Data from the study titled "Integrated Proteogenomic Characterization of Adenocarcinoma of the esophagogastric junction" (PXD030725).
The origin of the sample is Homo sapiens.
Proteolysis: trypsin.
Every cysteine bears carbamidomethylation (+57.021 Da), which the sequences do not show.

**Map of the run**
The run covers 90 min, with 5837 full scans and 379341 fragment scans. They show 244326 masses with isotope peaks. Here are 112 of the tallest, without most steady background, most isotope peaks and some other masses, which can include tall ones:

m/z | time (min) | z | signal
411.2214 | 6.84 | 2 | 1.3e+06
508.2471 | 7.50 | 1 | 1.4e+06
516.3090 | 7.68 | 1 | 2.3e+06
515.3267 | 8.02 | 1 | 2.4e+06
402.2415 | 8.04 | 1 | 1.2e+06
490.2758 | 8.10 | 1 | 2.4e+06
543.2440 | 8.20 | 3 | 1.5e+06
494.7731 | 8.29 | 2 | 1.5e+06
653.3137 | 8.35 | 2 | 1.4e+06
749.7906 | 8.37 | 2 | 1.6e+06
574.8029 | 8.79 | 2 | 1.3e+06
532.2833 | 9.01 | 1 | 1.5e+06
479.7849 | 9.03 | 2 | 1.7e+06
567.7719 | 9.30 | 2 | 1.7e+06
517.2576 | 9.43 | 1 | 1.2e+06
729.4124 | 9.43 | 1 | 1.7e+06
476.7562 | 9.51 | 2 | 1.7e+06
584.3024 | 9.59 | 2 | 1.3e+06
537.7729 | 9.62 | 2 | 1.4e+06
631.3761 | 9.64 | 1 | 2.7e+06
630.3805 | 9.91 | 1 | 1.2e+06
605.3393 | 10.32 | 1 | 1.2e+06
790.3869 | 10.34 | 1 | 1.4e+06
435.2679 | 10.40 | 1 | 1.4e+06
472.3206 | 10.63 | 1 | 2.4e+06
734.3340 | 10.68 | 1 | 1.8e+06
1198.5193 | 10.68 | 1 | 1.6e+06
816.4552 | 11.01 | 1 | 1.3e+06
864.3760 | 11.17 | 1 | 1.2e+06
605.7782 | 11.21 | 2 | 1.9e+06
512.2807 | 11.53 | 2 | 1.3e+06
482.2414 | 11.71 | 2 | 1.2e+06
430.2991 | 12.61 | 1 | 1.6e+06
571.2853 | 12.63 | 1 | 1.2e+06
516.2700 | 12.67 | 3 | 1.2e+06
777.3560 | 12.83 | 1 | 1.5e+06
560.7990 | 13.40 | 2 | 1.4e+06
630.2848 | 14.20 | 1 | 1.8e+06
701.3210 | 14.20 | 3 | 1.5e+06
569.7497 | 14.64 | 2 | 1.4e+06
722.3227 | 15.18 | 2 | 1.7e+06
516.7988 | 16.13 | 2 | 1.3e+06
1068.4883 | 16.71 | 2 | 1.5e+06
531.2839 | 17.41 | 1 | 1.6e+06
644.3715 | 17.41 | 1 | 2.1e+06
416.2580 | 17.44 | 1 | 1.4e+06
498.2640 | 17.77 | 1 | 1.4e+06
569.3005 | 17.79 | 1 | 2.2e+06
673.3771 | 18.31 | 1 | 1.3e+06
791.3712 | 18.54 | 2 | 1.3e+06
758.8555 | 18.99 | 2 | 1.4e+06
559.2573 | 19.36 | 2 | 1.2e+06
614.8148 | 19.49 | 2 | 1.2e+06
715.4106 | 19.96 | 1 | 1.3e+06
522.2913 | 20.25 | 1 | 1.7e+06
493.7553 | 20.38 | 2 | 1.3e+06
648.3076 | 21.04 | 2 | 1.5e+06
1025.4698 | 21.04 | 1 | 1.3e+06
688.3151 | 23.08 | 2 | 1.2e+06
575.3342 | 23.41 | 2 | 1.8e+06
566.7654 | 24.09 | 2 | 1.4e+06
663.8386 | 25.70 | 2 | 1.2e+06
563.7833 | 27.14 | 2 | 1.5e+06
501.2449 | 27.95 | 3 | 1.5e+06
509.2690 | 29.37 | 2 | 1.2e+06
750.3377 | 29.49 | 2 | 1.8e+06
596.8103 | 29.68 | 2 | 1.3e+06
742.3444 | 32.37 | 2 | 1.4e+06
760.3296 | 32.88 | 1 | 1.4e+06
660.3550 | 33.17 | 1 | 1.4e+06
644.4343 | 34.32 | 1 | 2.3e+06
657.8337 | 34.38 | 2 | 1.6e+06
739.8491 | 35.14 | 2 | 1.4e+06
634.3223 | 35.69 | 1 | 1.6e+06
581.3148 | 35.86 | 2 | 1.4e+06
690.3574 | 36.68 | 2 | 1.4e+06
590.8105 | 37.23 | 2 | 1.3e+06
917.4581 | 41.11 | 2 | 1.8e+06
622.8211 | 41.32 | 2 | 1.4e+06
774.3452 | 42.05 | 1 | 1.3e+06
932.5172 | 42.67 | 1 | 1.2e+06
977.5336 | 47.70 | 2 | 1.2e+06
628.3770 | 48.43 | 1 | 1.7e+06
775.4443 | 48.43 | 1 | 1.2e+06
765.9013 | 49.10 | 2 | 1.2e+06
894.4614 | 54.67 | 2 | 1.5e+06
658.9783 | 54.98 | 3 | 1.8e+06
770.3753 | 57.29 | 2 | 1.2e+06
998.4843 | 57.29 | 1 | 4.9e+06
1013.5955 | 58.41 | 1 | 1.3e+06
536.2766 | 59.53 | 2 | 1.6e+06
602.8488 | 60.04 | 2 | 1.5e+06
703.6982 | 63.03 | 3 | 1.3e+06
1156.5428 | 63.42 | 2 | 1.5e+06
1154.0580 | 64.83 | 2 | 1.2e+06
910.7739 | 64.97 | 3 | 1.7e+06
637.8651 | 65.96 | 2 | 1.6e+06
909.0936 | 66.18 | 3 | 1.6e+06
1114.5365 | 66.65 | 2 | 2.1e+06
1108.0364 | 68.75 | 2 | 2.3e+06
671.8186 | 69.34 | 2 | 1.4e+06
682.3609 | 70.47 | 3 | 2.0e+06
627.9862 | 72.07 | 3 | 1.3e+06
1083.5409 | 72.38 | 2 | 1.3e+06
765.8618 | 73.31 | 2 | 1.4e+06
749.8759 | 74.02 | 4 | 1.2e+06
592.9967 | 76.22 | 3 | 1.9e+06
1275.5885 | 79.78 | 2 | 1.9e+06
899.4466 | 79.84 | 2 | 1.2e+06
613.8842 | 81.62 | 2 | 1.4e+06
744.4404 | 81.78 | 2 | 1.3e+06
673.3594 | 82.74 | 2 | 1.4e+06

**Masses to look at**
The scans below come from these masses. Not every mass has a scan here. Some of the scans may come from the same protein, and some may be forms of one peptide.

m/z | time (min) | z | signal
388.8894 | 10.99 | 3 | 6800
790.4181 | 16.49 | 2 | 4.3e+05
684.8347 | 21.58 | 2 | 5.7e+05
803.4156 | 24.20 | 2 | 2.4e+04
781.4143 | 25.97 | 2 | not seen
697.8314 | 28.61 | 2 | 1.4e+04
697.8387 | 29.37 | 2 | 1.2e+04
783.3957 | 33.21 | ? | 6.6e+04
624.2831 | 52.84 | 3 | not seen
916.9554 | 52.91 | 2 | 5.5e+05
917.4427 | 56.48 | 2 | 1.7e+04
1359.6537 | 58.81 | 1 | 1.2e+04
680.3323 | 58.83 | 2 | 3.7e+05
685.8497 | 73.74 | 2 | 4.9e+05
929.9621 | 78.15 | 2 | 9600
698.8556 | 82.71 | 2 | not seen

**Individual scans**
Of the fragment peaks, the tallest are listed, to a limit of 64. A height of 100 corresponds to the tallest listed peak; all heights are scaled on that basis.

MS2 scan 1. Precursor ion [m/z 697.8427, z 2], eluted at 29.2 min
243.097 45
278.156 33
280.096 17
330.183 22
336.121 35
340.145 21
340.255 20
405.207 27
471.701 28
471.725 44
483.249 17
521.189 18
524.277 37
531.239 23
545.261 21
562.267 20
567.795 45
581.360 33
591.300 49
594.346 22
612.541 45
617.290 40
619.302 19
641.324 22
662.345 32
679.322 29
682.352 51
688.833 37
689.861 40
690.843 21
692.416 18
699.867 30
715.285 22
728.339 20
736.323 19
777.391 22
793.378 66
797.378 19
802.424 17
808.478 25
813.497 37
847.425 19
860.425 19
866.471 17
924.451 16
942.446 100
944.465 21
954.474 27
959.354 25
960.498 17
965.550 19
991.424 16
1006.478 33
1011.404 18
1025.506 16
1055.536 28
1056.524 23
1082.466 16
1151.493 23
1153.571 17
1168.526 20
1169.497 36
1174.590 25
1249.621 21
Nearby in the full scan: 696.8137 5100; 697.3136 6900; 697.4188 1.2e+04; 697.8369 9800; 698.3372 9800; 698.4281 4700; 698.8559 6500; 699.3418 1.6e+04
Annotated peaks: 942.45 y9, 471.73 y9^2, 1055.54 y10 +I, 641.32 y12^2 +EP, 243.10 b2 +[+26.0157]-SE, 340.15 b3 +P, 679.32 b6 +IPE, 924.45 y9-18, 567.80 y11-18^2, 688.83 precursor-18^2
Sequence: [+26.0157]-SEPIPESNDGPVK
Match probability: 0.35
Not ruled out: none of these (prob. 0.65)

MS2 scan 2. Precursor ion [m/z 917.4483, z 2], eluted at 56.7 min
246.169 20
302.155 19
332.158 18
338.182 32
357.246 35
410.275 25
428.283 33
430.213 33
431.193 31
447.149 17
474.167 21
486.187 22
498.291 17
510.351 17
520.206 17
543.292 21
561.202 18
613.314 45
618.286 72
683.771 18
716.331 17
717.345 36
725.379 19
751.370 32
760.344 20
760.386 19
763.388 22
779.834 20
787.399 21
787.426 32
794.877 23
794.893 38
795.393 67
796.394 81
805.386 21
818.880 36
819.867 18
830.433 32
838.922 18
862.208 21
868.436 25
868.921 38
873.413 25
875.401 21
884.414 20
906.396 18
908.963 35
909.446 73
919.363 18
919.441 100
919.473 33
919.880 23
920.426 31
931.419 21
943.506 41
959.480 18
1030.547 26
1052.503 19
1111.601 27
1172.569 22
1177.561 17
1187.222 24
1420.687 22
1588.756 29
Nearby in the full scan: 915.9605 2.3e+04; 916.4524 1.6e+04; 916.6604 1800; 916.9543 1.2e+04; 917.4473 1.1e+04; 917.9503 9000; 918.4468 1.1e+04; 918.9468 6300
Annotated peaks: 618.29 y5, 717.35 y6 +V, 830.43 y7 +I, 959.48 y8 +E, 498.29 b5, 613.31 b6 +N[+0.9840], 760.39 b7 +F, 875.40 b8 +D, 760.34 y13-17^2
Sequence: VVVAEN[+0.9840]FDEIVNNENK
Match probability: 0.65
Not ruled out: VVVAENFDEIVNNENK as its M+1 isotope (prob. 0.05); none of these (prob. 0.30)

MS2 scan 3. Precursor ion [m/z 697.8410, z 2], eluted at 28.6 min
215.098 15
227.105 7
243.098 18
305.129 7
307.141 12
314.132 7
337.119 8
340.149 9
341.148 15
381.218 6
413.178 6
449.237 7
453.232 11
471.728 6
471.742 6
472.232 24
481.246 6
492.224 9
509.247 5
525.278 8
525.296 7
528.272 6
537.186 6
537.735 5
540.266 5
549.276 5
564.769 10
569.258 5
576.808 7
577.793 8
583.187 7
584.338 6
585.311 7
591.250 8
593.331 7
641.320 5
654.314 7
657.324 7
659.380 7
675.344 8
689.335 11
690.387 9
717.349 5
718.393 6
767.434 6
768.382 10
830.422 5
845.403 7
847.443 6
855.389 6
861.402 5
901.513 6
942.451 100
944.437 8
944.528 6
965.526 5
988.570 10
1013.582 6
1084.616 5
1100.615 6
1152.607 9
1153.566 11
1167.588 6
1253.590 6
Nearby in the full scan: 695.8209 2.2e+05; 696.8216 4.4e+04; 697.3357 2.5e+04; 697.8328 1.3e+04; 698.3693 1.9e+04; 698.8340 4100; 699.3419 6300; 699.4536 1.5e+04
Annotated peaks: 845.40 y8, 942.45 y9 +P, 471.73 y9^2, 528.27 y10^2 +I, 1152.61 y11 +P, 576.81 y11^2, 641.32 y12^2 +E, 243.10 b2 +[+26.0157]-SE, 340.15 b3 +P, 453.23 b4 +I, 689.34 precursor-17^2
Sequence: [+26.0157]-SEPIPESNDGPVK
Match probability: 0.35
Not ruled out: none of these (prob. 0.65)

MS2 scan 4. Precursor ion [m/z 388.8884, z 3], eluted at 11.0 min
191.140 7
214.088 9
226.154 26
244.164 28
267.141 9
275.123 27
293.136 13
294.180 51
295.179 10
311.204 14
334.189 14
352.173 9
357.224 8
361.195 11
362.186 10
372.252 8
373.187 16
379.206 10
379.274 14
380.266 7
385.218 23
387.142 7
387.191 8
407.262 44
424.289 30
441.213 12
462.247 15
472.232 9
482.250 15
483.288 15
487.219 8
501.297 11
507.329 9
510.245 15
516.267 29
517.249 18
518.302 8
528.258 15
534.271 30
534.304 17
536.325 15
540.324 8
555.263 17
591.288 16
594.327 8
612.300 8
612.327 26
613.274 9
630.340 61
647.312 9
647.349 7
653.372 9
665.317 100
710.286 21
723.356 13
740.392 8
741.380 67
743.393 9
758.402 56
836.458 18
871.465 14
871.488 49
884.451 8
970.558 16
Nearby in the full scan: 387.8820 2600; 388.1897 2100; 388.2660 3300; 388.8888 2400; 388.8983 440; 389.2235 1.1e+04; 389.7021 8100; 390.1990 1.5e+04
Annotated peaks: 244.16 y2 +PK, 372.25 y3 +K, 501.30 y4 +E, 630.34 y5 +E, 758.40 y6 +Q, 871.49 y7 +I, 970.56 y8 +V, 534.30 y9^2 +P, 294.18 b3 +PPV, 407.26 b4 +I, 226.15 y2-18, 483.29 y4-18, 612.33 y5-18, 740.39 y6-18, 741.38 y6-17, 518.30 b5-17, 647.35 b6-17
Sequence: PPVIQEEKPK
Match probability: 0.99

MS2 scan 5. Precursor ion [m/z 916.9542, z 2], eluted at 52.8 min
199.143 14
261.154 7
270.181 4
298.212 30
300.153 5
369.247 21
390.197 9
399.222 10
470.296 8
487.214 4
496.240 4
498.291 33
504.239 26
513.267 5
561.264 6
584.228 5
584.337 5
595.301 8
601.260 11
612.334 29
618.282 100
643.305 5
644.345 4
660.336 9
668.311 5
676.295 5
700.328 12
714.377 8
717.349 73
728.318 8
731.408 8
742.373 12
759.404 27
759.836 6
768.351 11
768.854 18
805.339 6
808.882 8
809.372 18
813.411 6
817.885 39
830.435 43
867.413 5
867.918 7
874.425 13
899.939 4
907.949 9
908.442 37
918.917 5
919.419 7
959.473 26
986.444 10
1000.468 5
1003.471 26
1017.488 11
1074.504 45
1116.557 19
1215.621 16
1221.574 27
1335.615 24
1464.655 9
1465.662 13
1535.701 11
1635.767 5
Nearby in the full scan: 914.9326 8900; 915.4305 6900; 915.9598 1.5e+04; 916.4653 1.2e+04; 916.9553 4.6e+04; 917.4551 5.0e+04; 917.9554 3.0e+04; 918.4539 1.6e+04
Annotated peaks: 261.15 y2 +NK, 390.20 y3 +E, 504.24 y4 +N, 618.28 y5 +N, 717.35 y6 +V, 830.44 y7 +I, 959.47 y8 +E, 1074.50 y9 +D, 1221.57 y10 +F, 1335.62 y11 +N, 668.31 y11^2, 1464.66 y12 +E, 1535.70 y13 +A, 768.35 y13^2, 817.89 y14^2 +V, 867.41 y15^2 +V, 199.14 b2 +VV, 298.21 b3 +V, 369.25 b4 +A, 498.29 b5 +E, 612.33 b6 +N, 759.40 b7 +F, 874.43 b8 +D, 1003.47 b9 +E, 1116.56 b10 +I, 1215.62 b11 +V, 487.21 y4-17, 601.26 y5-17, 700.33 y6-17, 813.41 y7-17, 759.84 y13-17^2, 808.88 y14-18^2, 809.37 y14-17^2, 595.30 b6-17, 742.37 b7-17, 986.44 b9-17, 470.30 a5, 584.34 a6, 731.41 a7, 907.95 precursor-18^2, 908.44 precursor-17^2, 270.18 int. VVA, 300.15 int. VAE, 399.22 int. VVAE, 768.85 y13^2 isotope, 867.92 y15^2 isotope, 1465.66 y12 isotope
Sequence: VVVAENFDEIVNNENK
Match probability: 0.99

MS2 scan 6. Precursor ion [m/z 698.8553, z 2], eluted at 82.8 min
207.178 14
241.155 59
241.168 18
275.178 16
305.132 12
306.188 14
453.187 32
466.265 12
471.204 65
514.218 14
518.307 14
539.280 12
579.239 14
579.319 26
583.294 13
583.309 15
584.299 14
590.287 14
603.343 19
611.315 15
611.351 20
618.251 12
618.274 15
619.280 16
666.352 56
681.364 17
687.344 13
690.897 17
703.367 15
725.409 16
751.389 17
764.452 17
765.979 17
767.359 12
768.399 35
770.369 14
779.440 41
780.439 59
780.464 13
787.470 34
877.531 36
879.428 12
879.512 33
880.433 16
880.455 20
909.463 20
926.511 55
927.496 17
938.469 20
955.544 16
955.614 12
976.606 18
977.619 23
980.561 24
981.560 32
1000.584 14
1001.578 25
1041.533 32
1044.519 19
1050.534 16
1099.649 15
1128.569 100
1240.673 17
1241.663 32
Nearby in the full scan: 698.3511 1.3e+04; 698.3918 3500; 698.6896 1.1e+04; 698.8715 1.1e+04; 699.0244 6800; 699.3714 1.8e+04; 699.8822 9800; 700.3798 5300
Annotated peaks: 579.32 y4, 666.35 y5 +S, 779.44 y6 +I, 926.51 y7 +F, 1041.53 y8 +D, 1128.57 y9 +S, 1241.66 y10 +L, 471.20 b4, 618.27 b5 +F, 241.16 a2
Sequence: [+26.0157]-ELSDFISYLQR
Match probability: 0.90

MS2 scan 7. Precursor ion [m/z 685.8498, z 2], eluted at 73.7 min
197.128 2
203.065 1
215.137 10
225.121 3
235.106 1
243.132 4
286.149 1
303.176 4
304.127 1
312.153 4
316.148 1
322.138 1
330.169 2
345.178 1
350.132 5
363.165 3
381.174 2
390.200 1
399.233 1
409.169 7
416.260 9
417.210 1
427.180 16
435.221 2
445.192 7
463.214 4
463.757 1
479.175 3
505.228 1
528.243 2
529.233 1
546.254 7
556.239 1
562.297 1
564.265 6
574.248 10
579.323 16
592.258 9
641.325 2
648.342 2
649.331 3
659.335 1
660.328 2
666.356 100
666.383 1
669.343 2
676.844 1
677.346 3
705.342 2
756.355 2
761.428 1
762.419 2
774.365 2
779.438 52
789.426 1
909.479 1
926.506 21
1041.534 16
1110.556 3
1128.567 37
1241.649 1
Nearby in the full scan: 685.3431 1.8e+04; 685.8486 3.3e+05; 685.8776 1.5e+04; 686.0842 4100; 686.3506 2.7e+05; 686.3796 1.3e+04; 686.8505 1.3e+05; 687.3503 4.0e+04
Relative to scan 6, this peptide measures about 26.01 Da lighter. Shared peaks include that scan's y4, y5, y6, y7, y8, y9 and y10. Shifted by that mass: scan 6's b4 to 445.19, b5 to 592.26.
Annotated peaks: 303.18 y2 +QR, 416.26 y3 +L, 579.32 y4 +Y, 666.36 y5 +S, 779.44 y6 +I, 926.51 y7 +F, 463.76 y7^2, 1041.53 y8 +D, 1128.57 y9 +S, 1241.65 y10 +L, 243.13 b2 +EL, 445.19 b4 +SD, 592.26 b5 +F, 705.34 b6 +I, 286.15 y2-17, 399.23 y3-17, 562.30 y4-17, 648.34 y5-18, 649.33 y5-17, 761.43 y6-18, 762.42 y6-17, 909.48 y7-17, 1110.56 y9-18, 225.12 b2-18, 312.15 b3-18, 427.18 b4-18, 574.25 b5-18, 774.37 b7-18, 215.14 a2, 564.27 a5, 677.35 a6, 676.84 precursor-18^2, 203.07 int. SD, 316.15 int. LSD, 350.13 int. SDF, 463.21 int. LSDF
Sequence: ELSDFISYLQR
Match probability: 0.99

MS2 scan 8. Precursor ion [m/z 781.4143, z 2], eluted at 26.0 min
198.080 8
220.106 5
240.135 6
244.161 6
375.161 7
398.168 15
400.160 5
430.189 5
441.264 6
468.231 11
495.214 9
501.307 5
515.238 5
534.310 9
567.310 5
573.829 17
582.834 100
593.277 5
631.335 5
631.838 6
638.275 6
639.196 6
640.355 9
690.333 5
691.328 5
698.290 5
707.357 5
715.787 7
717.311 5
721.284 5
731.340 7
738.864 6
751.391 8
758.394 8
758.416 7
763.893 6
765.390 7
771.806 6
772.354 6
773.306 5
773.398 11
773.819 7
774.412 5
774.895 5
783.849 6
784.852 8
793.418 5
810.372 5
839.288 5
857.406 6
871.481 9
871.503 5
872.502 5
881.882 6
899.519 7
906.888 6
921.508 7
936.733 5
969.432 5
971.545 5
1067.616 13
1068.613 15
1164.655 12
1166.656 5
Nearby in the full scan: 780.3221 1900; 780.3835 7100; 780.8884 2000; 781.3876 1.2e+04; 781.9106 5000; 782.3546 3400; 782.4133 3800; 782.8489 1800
Annotated peaks: 244.16 y2 +PK, 501.31 y4 +EK, 758.39 y6 +QE, 871.48 y7 +I, 1067.62 y9 +PV, 534.31 y9^2, 1164.66 y10 +P, 582.83 y10^2, 398.17 b4, 495.21 b5 +P, 691.33 b7 +PV, 573.83 y10-18^2, 631.34 y11-17^2, 567.31 int. PVIQE, 631.84 y11-17^2 isotope, 1068.61 y9 isotope
Sequence: [-18.0106]-EATNPPVIQEEKPK
Match probability: 0.35
Not ruled out: none of these (prob. 0.65)

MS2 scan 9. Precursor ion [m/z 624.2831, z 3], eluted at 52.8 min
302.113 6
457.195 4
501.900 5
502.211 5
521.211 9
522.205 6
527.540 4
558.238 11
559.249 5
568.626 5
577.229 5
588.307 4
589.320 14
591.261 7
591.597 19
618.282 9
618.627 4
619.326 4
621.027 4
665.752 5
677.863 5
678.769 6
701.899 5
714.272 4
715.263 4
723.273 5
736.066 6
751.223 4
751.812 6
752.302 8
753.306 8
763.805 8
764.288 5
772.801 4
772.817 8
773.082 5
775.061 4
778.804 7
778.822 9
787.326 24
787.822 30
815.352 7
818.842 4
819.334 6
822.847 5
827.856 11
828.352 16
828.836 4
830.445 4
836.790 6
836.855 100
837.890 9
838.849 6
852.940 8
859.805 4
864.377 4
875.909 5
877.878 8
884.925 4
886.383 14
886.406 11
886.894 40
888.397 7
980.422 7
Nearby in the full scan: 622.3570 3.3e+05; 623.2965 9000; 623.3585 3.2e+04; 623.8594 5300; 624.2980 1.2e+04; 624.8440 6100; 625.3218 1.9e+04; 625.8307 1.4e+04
Annotated peaks: 618.28 y5, 830.45 y7 +IV, 751.81 y12^2, 787.33 y13^2 +A, 836.86 y14^2 +V, 558.24 y14^3, 886.38 y15^2 +V, 591.26 y15^3, 678.77 y11-17^2, 778.80 y13-17^2, 827.86 y14-18^2, 828.35 y14-17^2, 877.88 y15-17^2, 787.82 y13^2 isotope
Sequence: VVVAENFDEIVNNENK and a calcium ion in place of two protons (+37.947 Da), position not fixed by the fragments
Match probability: 0.40
Not ruled out: none of these (prob. 0.60)

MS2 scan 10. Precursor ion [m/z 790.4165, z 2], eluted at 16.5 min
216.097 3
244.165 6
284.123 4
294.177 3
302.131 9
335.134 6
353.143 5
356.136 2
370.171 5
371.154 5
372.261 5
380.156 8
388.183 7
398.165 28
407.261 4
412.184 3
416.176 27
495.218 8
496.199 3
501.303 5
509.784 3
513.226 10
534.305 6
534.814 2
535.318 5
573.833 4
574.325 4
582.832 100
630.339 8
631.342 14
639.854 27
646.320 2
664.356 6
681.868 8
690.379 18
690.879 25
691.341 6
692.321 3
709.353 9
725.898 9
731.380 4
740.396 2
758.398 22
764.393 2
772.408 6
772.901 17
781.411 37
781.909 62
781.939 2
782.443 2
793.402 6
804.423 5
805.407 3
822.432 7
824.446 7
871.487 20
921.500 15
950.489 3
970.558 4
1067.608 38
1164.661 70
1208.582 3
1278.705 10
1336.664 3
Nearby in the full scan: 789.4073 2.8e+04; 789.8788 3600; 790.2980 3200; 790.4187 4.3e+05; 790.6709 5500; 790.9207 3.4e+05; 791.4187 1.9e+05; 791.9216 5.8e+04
Compared with scan 4, this peptide measures about 415.18 Da heavier. The peaks in common include that scan's y2, y3, y4, y5, y6, y7, y8 and y9^2. Moved by the same mass: scan 4's b3 to 709.35 (b7 here), b4 to 822.43 (b8 here).
Annotated peaks: 244.17 y2 +PK, 372.26 y3 +K, 501.30 y4 +E, 630.34 y5 +E, 758.40 y6 +Q, 871.49 y7 +I, 970.56 y8 +V, 1067.61 y9 +P, 534.31 y9^2, 1164.66 y10 +P, 582.83 y10^2, 1278.71 y11 +N, 639.85 y11^2, 690.38 y12^2 +T, 725.90 y13^2 +A, 302.13 b3 +EAT, 416.18 b4 +N, 513.23 b5 +P, 709.35 b7 +PV, 822.43 b8 +I, 950.49 b9 +Q, 1208.58 b11 +EE, 1336.66 b12 +K, 740.40 y6-18, 573.83 y10-18^2, 574.33 y10-17^2, 631.34 y11-17^2, 681.87 y12-17^2, 284.12 b3-18, 398.17 b4-18, 495.22 b5-18, 496.20 b5-17, 691.34 b7-18, 692.32 b7-17, 804.42 b8-18, 805.41 b8-17, 388.18 a4, 781.41 precursor-18^2, 781.91 precursor-17^2, 216.10 int. TN, 407.26 int. PPVI, 535.32 int. PPVIQ, 690.88 y12^2 isotope
Sequence: EATNPPVIQEEKPK
Match probability: 0.99

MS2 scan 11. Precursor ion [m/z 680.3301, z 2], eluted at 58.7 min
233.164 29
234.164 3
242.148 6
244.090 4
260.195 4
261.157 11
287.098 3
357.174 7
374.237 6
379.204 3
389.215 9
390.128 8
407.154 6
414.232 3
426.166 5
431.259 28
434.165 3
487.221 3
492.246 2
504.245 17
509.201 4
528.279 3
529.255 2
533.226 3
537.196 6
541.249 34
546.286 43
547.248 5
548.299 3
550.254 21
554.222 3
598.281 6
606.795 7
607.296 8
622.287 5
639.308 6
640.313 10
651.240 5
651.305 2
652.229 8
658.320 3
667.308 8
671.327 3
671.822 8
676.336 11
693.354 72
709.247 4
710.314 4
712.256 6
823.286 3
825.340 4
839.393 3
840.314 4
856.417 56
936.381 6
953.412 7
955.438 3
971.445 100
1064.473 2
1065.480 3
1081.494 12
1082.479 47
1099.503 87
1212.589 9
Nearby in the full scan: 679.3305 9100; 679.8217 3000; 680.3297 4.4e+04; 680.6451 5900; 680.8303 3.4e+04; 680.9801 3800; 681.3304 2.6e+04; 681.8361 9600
Annotated peaks: 260.20 y2 +LK, 374.24 y3 +N, 431.26 y4 +G, 546.29 y5 +D, 693.35 y6 +F, 856.42 y7 +Y, 971.45 y8 +D, 1099.50 y9 +Q, 550.25 y9^2, 1212.59 y10 +L, 606.80 y10^2, 261.16 b2 +FL, 389.22 b3 +Q, 504.25 b4 +D, 667.31 b5 +Y, 414.23 y4-17, 528.28 y5-18, 529.26 y5-17, 676.34 y6-17, 839.39 y7-17, 1081.49 y9-18, 541.25 y9-18^2, 598.28 y10-17^2, 487.22 b4-17, 233.16 a2, 639.31 a5, 671.33 precursor-18^2, 671.82 precursor-17^2, 242.15 int. LQ, 244.09 int. QD, 287.10 int. DGN, 357.17 int. LQD, 407.15 int. QDY, 426.17 int. DYF, 434.17 int. FDGN, 554.22 int. QDYF, 607.30 y10^2 isotope
Sequence: FLQDYFDGNLK
Match probability: 0.99

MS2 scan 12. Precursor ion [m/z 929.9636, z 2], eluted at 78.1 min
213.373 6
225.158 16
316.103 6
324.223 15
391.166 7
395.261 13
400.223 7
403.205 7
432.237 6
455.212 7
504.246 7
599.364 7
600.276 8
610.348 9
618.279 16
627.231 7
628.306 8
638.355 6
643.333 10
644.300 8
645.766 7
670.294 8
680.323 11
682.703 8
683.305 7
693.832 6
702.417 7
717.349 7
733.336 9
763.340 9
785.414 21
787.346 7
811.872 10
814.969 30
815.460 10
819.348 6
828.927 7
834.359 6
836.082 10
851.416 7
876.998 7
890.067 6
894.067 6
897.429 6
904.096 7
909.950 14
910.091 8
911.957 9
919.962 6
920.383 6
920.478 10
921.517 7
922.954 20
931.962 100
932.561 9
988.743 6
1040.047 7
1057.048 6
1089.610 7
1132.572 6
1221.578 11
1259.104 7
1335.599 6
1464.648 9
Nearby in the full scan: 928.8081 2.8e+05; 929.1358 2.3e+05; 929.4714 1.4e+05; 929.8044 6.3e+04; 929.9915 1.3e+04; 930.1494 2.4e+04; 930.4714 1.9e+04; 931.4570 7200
Against scan 5, this peptide measures about 26.02 Da heavier. The peaks in common include scan 5's y4, y5, y6, y10, y11 and y12. Shifted by that mass: that scan's b2 to 225.16, b3 to 324.22, b4 to 395.26, b6 to 638.36, b7 to 785.41.
Annotated peaks: 504.25 y4, 618.28 y5 +N, 717.35 y6 +V, 1221.58 y10, 1335.60 y11 +N, 1464.65 y12 +E, 225.16 b2 +[+26.0157]-VV, 324.22 b3 +V, 395.26 b4 +A, 638.36 b6 +EN, 785.41 b7 +F, 600.28 y5-18, 610.35 a6
Sequence: [+26.0157]-VVVAENFDEIVNNENK
Match probability: 0.90

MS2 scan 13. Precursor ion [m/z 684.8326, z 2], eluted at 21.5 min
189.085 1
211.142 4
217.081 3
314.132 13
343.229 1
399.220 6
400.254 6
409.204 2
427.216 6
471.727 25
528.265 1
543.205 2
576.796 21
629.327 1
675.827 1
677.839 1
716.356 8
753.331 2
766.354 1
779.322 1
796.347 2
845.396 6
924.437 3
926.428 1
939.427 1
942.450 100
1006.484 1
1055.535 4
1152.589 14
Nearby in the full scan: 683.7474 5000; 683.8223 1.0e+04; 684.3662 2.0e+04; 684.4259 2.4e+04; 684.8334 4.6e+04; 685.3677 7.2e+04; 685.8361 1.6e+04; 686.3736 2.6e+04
Annotated peaks: 343.23 y3 +PVK, 400.25 y4 +G, 629.33 y6 +ND, 716.36 y7 +S, 845.40 y8 +E, 942.45 y9 +P, 471.73 y9^2, 1055.54 y10 +I, 528.27 y10^2, 1152.59 y11 +P, 576.80 y11^2, 217.08 b2 +SE, 314.13 b3 +P, 427.22 b4 +I, 924.44 y9-18, 409.20 b4-18, 189.09 a2, 399.22 a4, 675.83 precursor-18^2, 211.14 int. PI, 543.21 int. PESND
Sequence: SEPIPESNDGPVK
Match probability: 0.99

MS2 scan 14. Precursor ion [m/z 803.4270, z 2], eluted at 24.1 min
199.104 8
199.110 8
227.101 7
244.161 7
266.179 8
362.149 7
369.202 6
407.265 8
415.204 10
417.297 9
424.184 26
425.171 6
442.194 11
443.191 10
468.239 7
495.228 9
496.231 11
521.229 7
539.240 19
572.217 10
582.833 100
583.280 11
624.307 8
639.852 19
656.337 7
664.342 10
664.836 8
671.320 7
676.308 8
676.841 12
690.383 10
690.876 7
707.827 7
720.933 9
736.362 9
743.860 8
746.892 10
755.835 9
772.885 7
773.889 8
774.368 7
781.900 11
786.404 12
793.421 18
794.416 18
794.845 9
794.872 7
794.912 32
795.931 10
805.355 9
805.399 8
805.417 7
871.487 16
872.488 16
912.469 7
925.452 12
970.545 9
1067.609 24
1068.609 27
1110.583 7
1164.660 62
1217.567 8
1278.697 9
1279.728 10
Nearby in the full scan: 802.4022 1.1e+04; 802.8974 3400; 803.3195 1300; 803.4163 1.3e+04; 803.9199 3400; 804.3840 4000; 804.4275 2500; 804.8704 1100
Against scan 10, this peptide measures about 26.02 Da heavier. Shared peaks include scan 10's y7, y8, y9, y10, y10^2, y11, y11^2 and y12^2. Moved by the same mass: scan 10's b4 to 442.19, b5 to 539.24.
Annotated peaks: 244.16 y2 +PK, 871.49 y7, 970.55 y8 +V, 1067.61 y9 +P, 1164.66 y10 +P, 582.83 y10^2, 1278.70 y11 +N, 639.85 y11^2, 690.38 y12^2 +T, 227.10 b2 +[+26.0157]-EA, 442.19 b4 +TN, 539.24 b5 +P, 424.18 b4-18, 425.17 b4-17, 521.23 b5-18, 1217.57 b11-17, 199.11 a2, 794.42 precursor-18^2, 794.91 precursor-17^2, 407.27 int. PPVI, 872.49 y7 isotope, 1068.61 y9 isotope
Sequence: [+26.0157]-EATNPPVIQEEKPK
Match probability: 0.75
Not ruled out: none of these (prob. 0.25)

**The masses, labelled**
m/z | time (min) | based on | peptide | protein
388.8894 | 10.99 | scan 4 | PPVIQEEKPK | PDIA3
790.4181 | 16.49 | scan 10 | EATNPPVIQEEKPK | PDIA3
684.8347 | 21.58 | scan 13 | SEPIPESNDGPVK | PDIA3
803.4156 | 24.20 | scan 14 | [+26.0157]-EATNPPVIQEEKPK (uncertain) | PDIA3, if the peptide is right
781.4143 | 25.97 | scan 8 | [-18.0106]-EATNPPVIQEEKPK (only a guess) | PDIA3, if the peptide is right
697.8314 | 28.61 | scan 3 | [+26.0157]-SEPIPESNDGPVK (only a guess) | PDIA3, if the peptide is right
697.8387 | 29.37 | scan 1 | [+26.0157]-SEPIPESNDGPVK (only a guess) | PDIA3, if the peptide is right
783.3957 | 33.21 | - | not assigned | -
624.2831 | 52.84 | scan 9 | VVVAENFDEIVNNENK + a calcium ion in place of two protons (+37.947 Da) (site open) (only a guess) | PDIA3, if the peptide is right
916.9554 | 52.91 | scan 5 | VVVAENFDEIVNNENK | PDIA3
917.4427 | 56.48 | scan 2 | VVVAEN[+0.9840]FDEIVNNENK (uncertain) | PDIA3, if the peptide is right
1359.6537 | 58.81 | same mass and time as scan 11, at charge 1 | FLQDYFDGNLK | PDIA3
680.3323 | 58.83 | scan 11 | FLQDYFDGNLK | PDIA3
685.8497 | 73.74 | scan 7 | ELSDFISYLQR | PDIA3
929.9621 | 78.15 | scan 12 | [+26.0157]-VVVAENFDEIVNNENK | PDIA3
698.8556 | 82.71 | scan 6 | [+26.0157]-ELSDFISYLQR | PDIA3

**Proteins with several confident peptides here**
- Scans 4, 5, 6, 7, 10, 11, 12 and 13: 6 peptides of Protein disulfide-isomerase A3 (PDIA3, P30101). These scans cover residues 352-362, 367-395 and 472-496 of its 505 residues. Scans 1, 2, 3, 8, 9 and 14 may belong here too.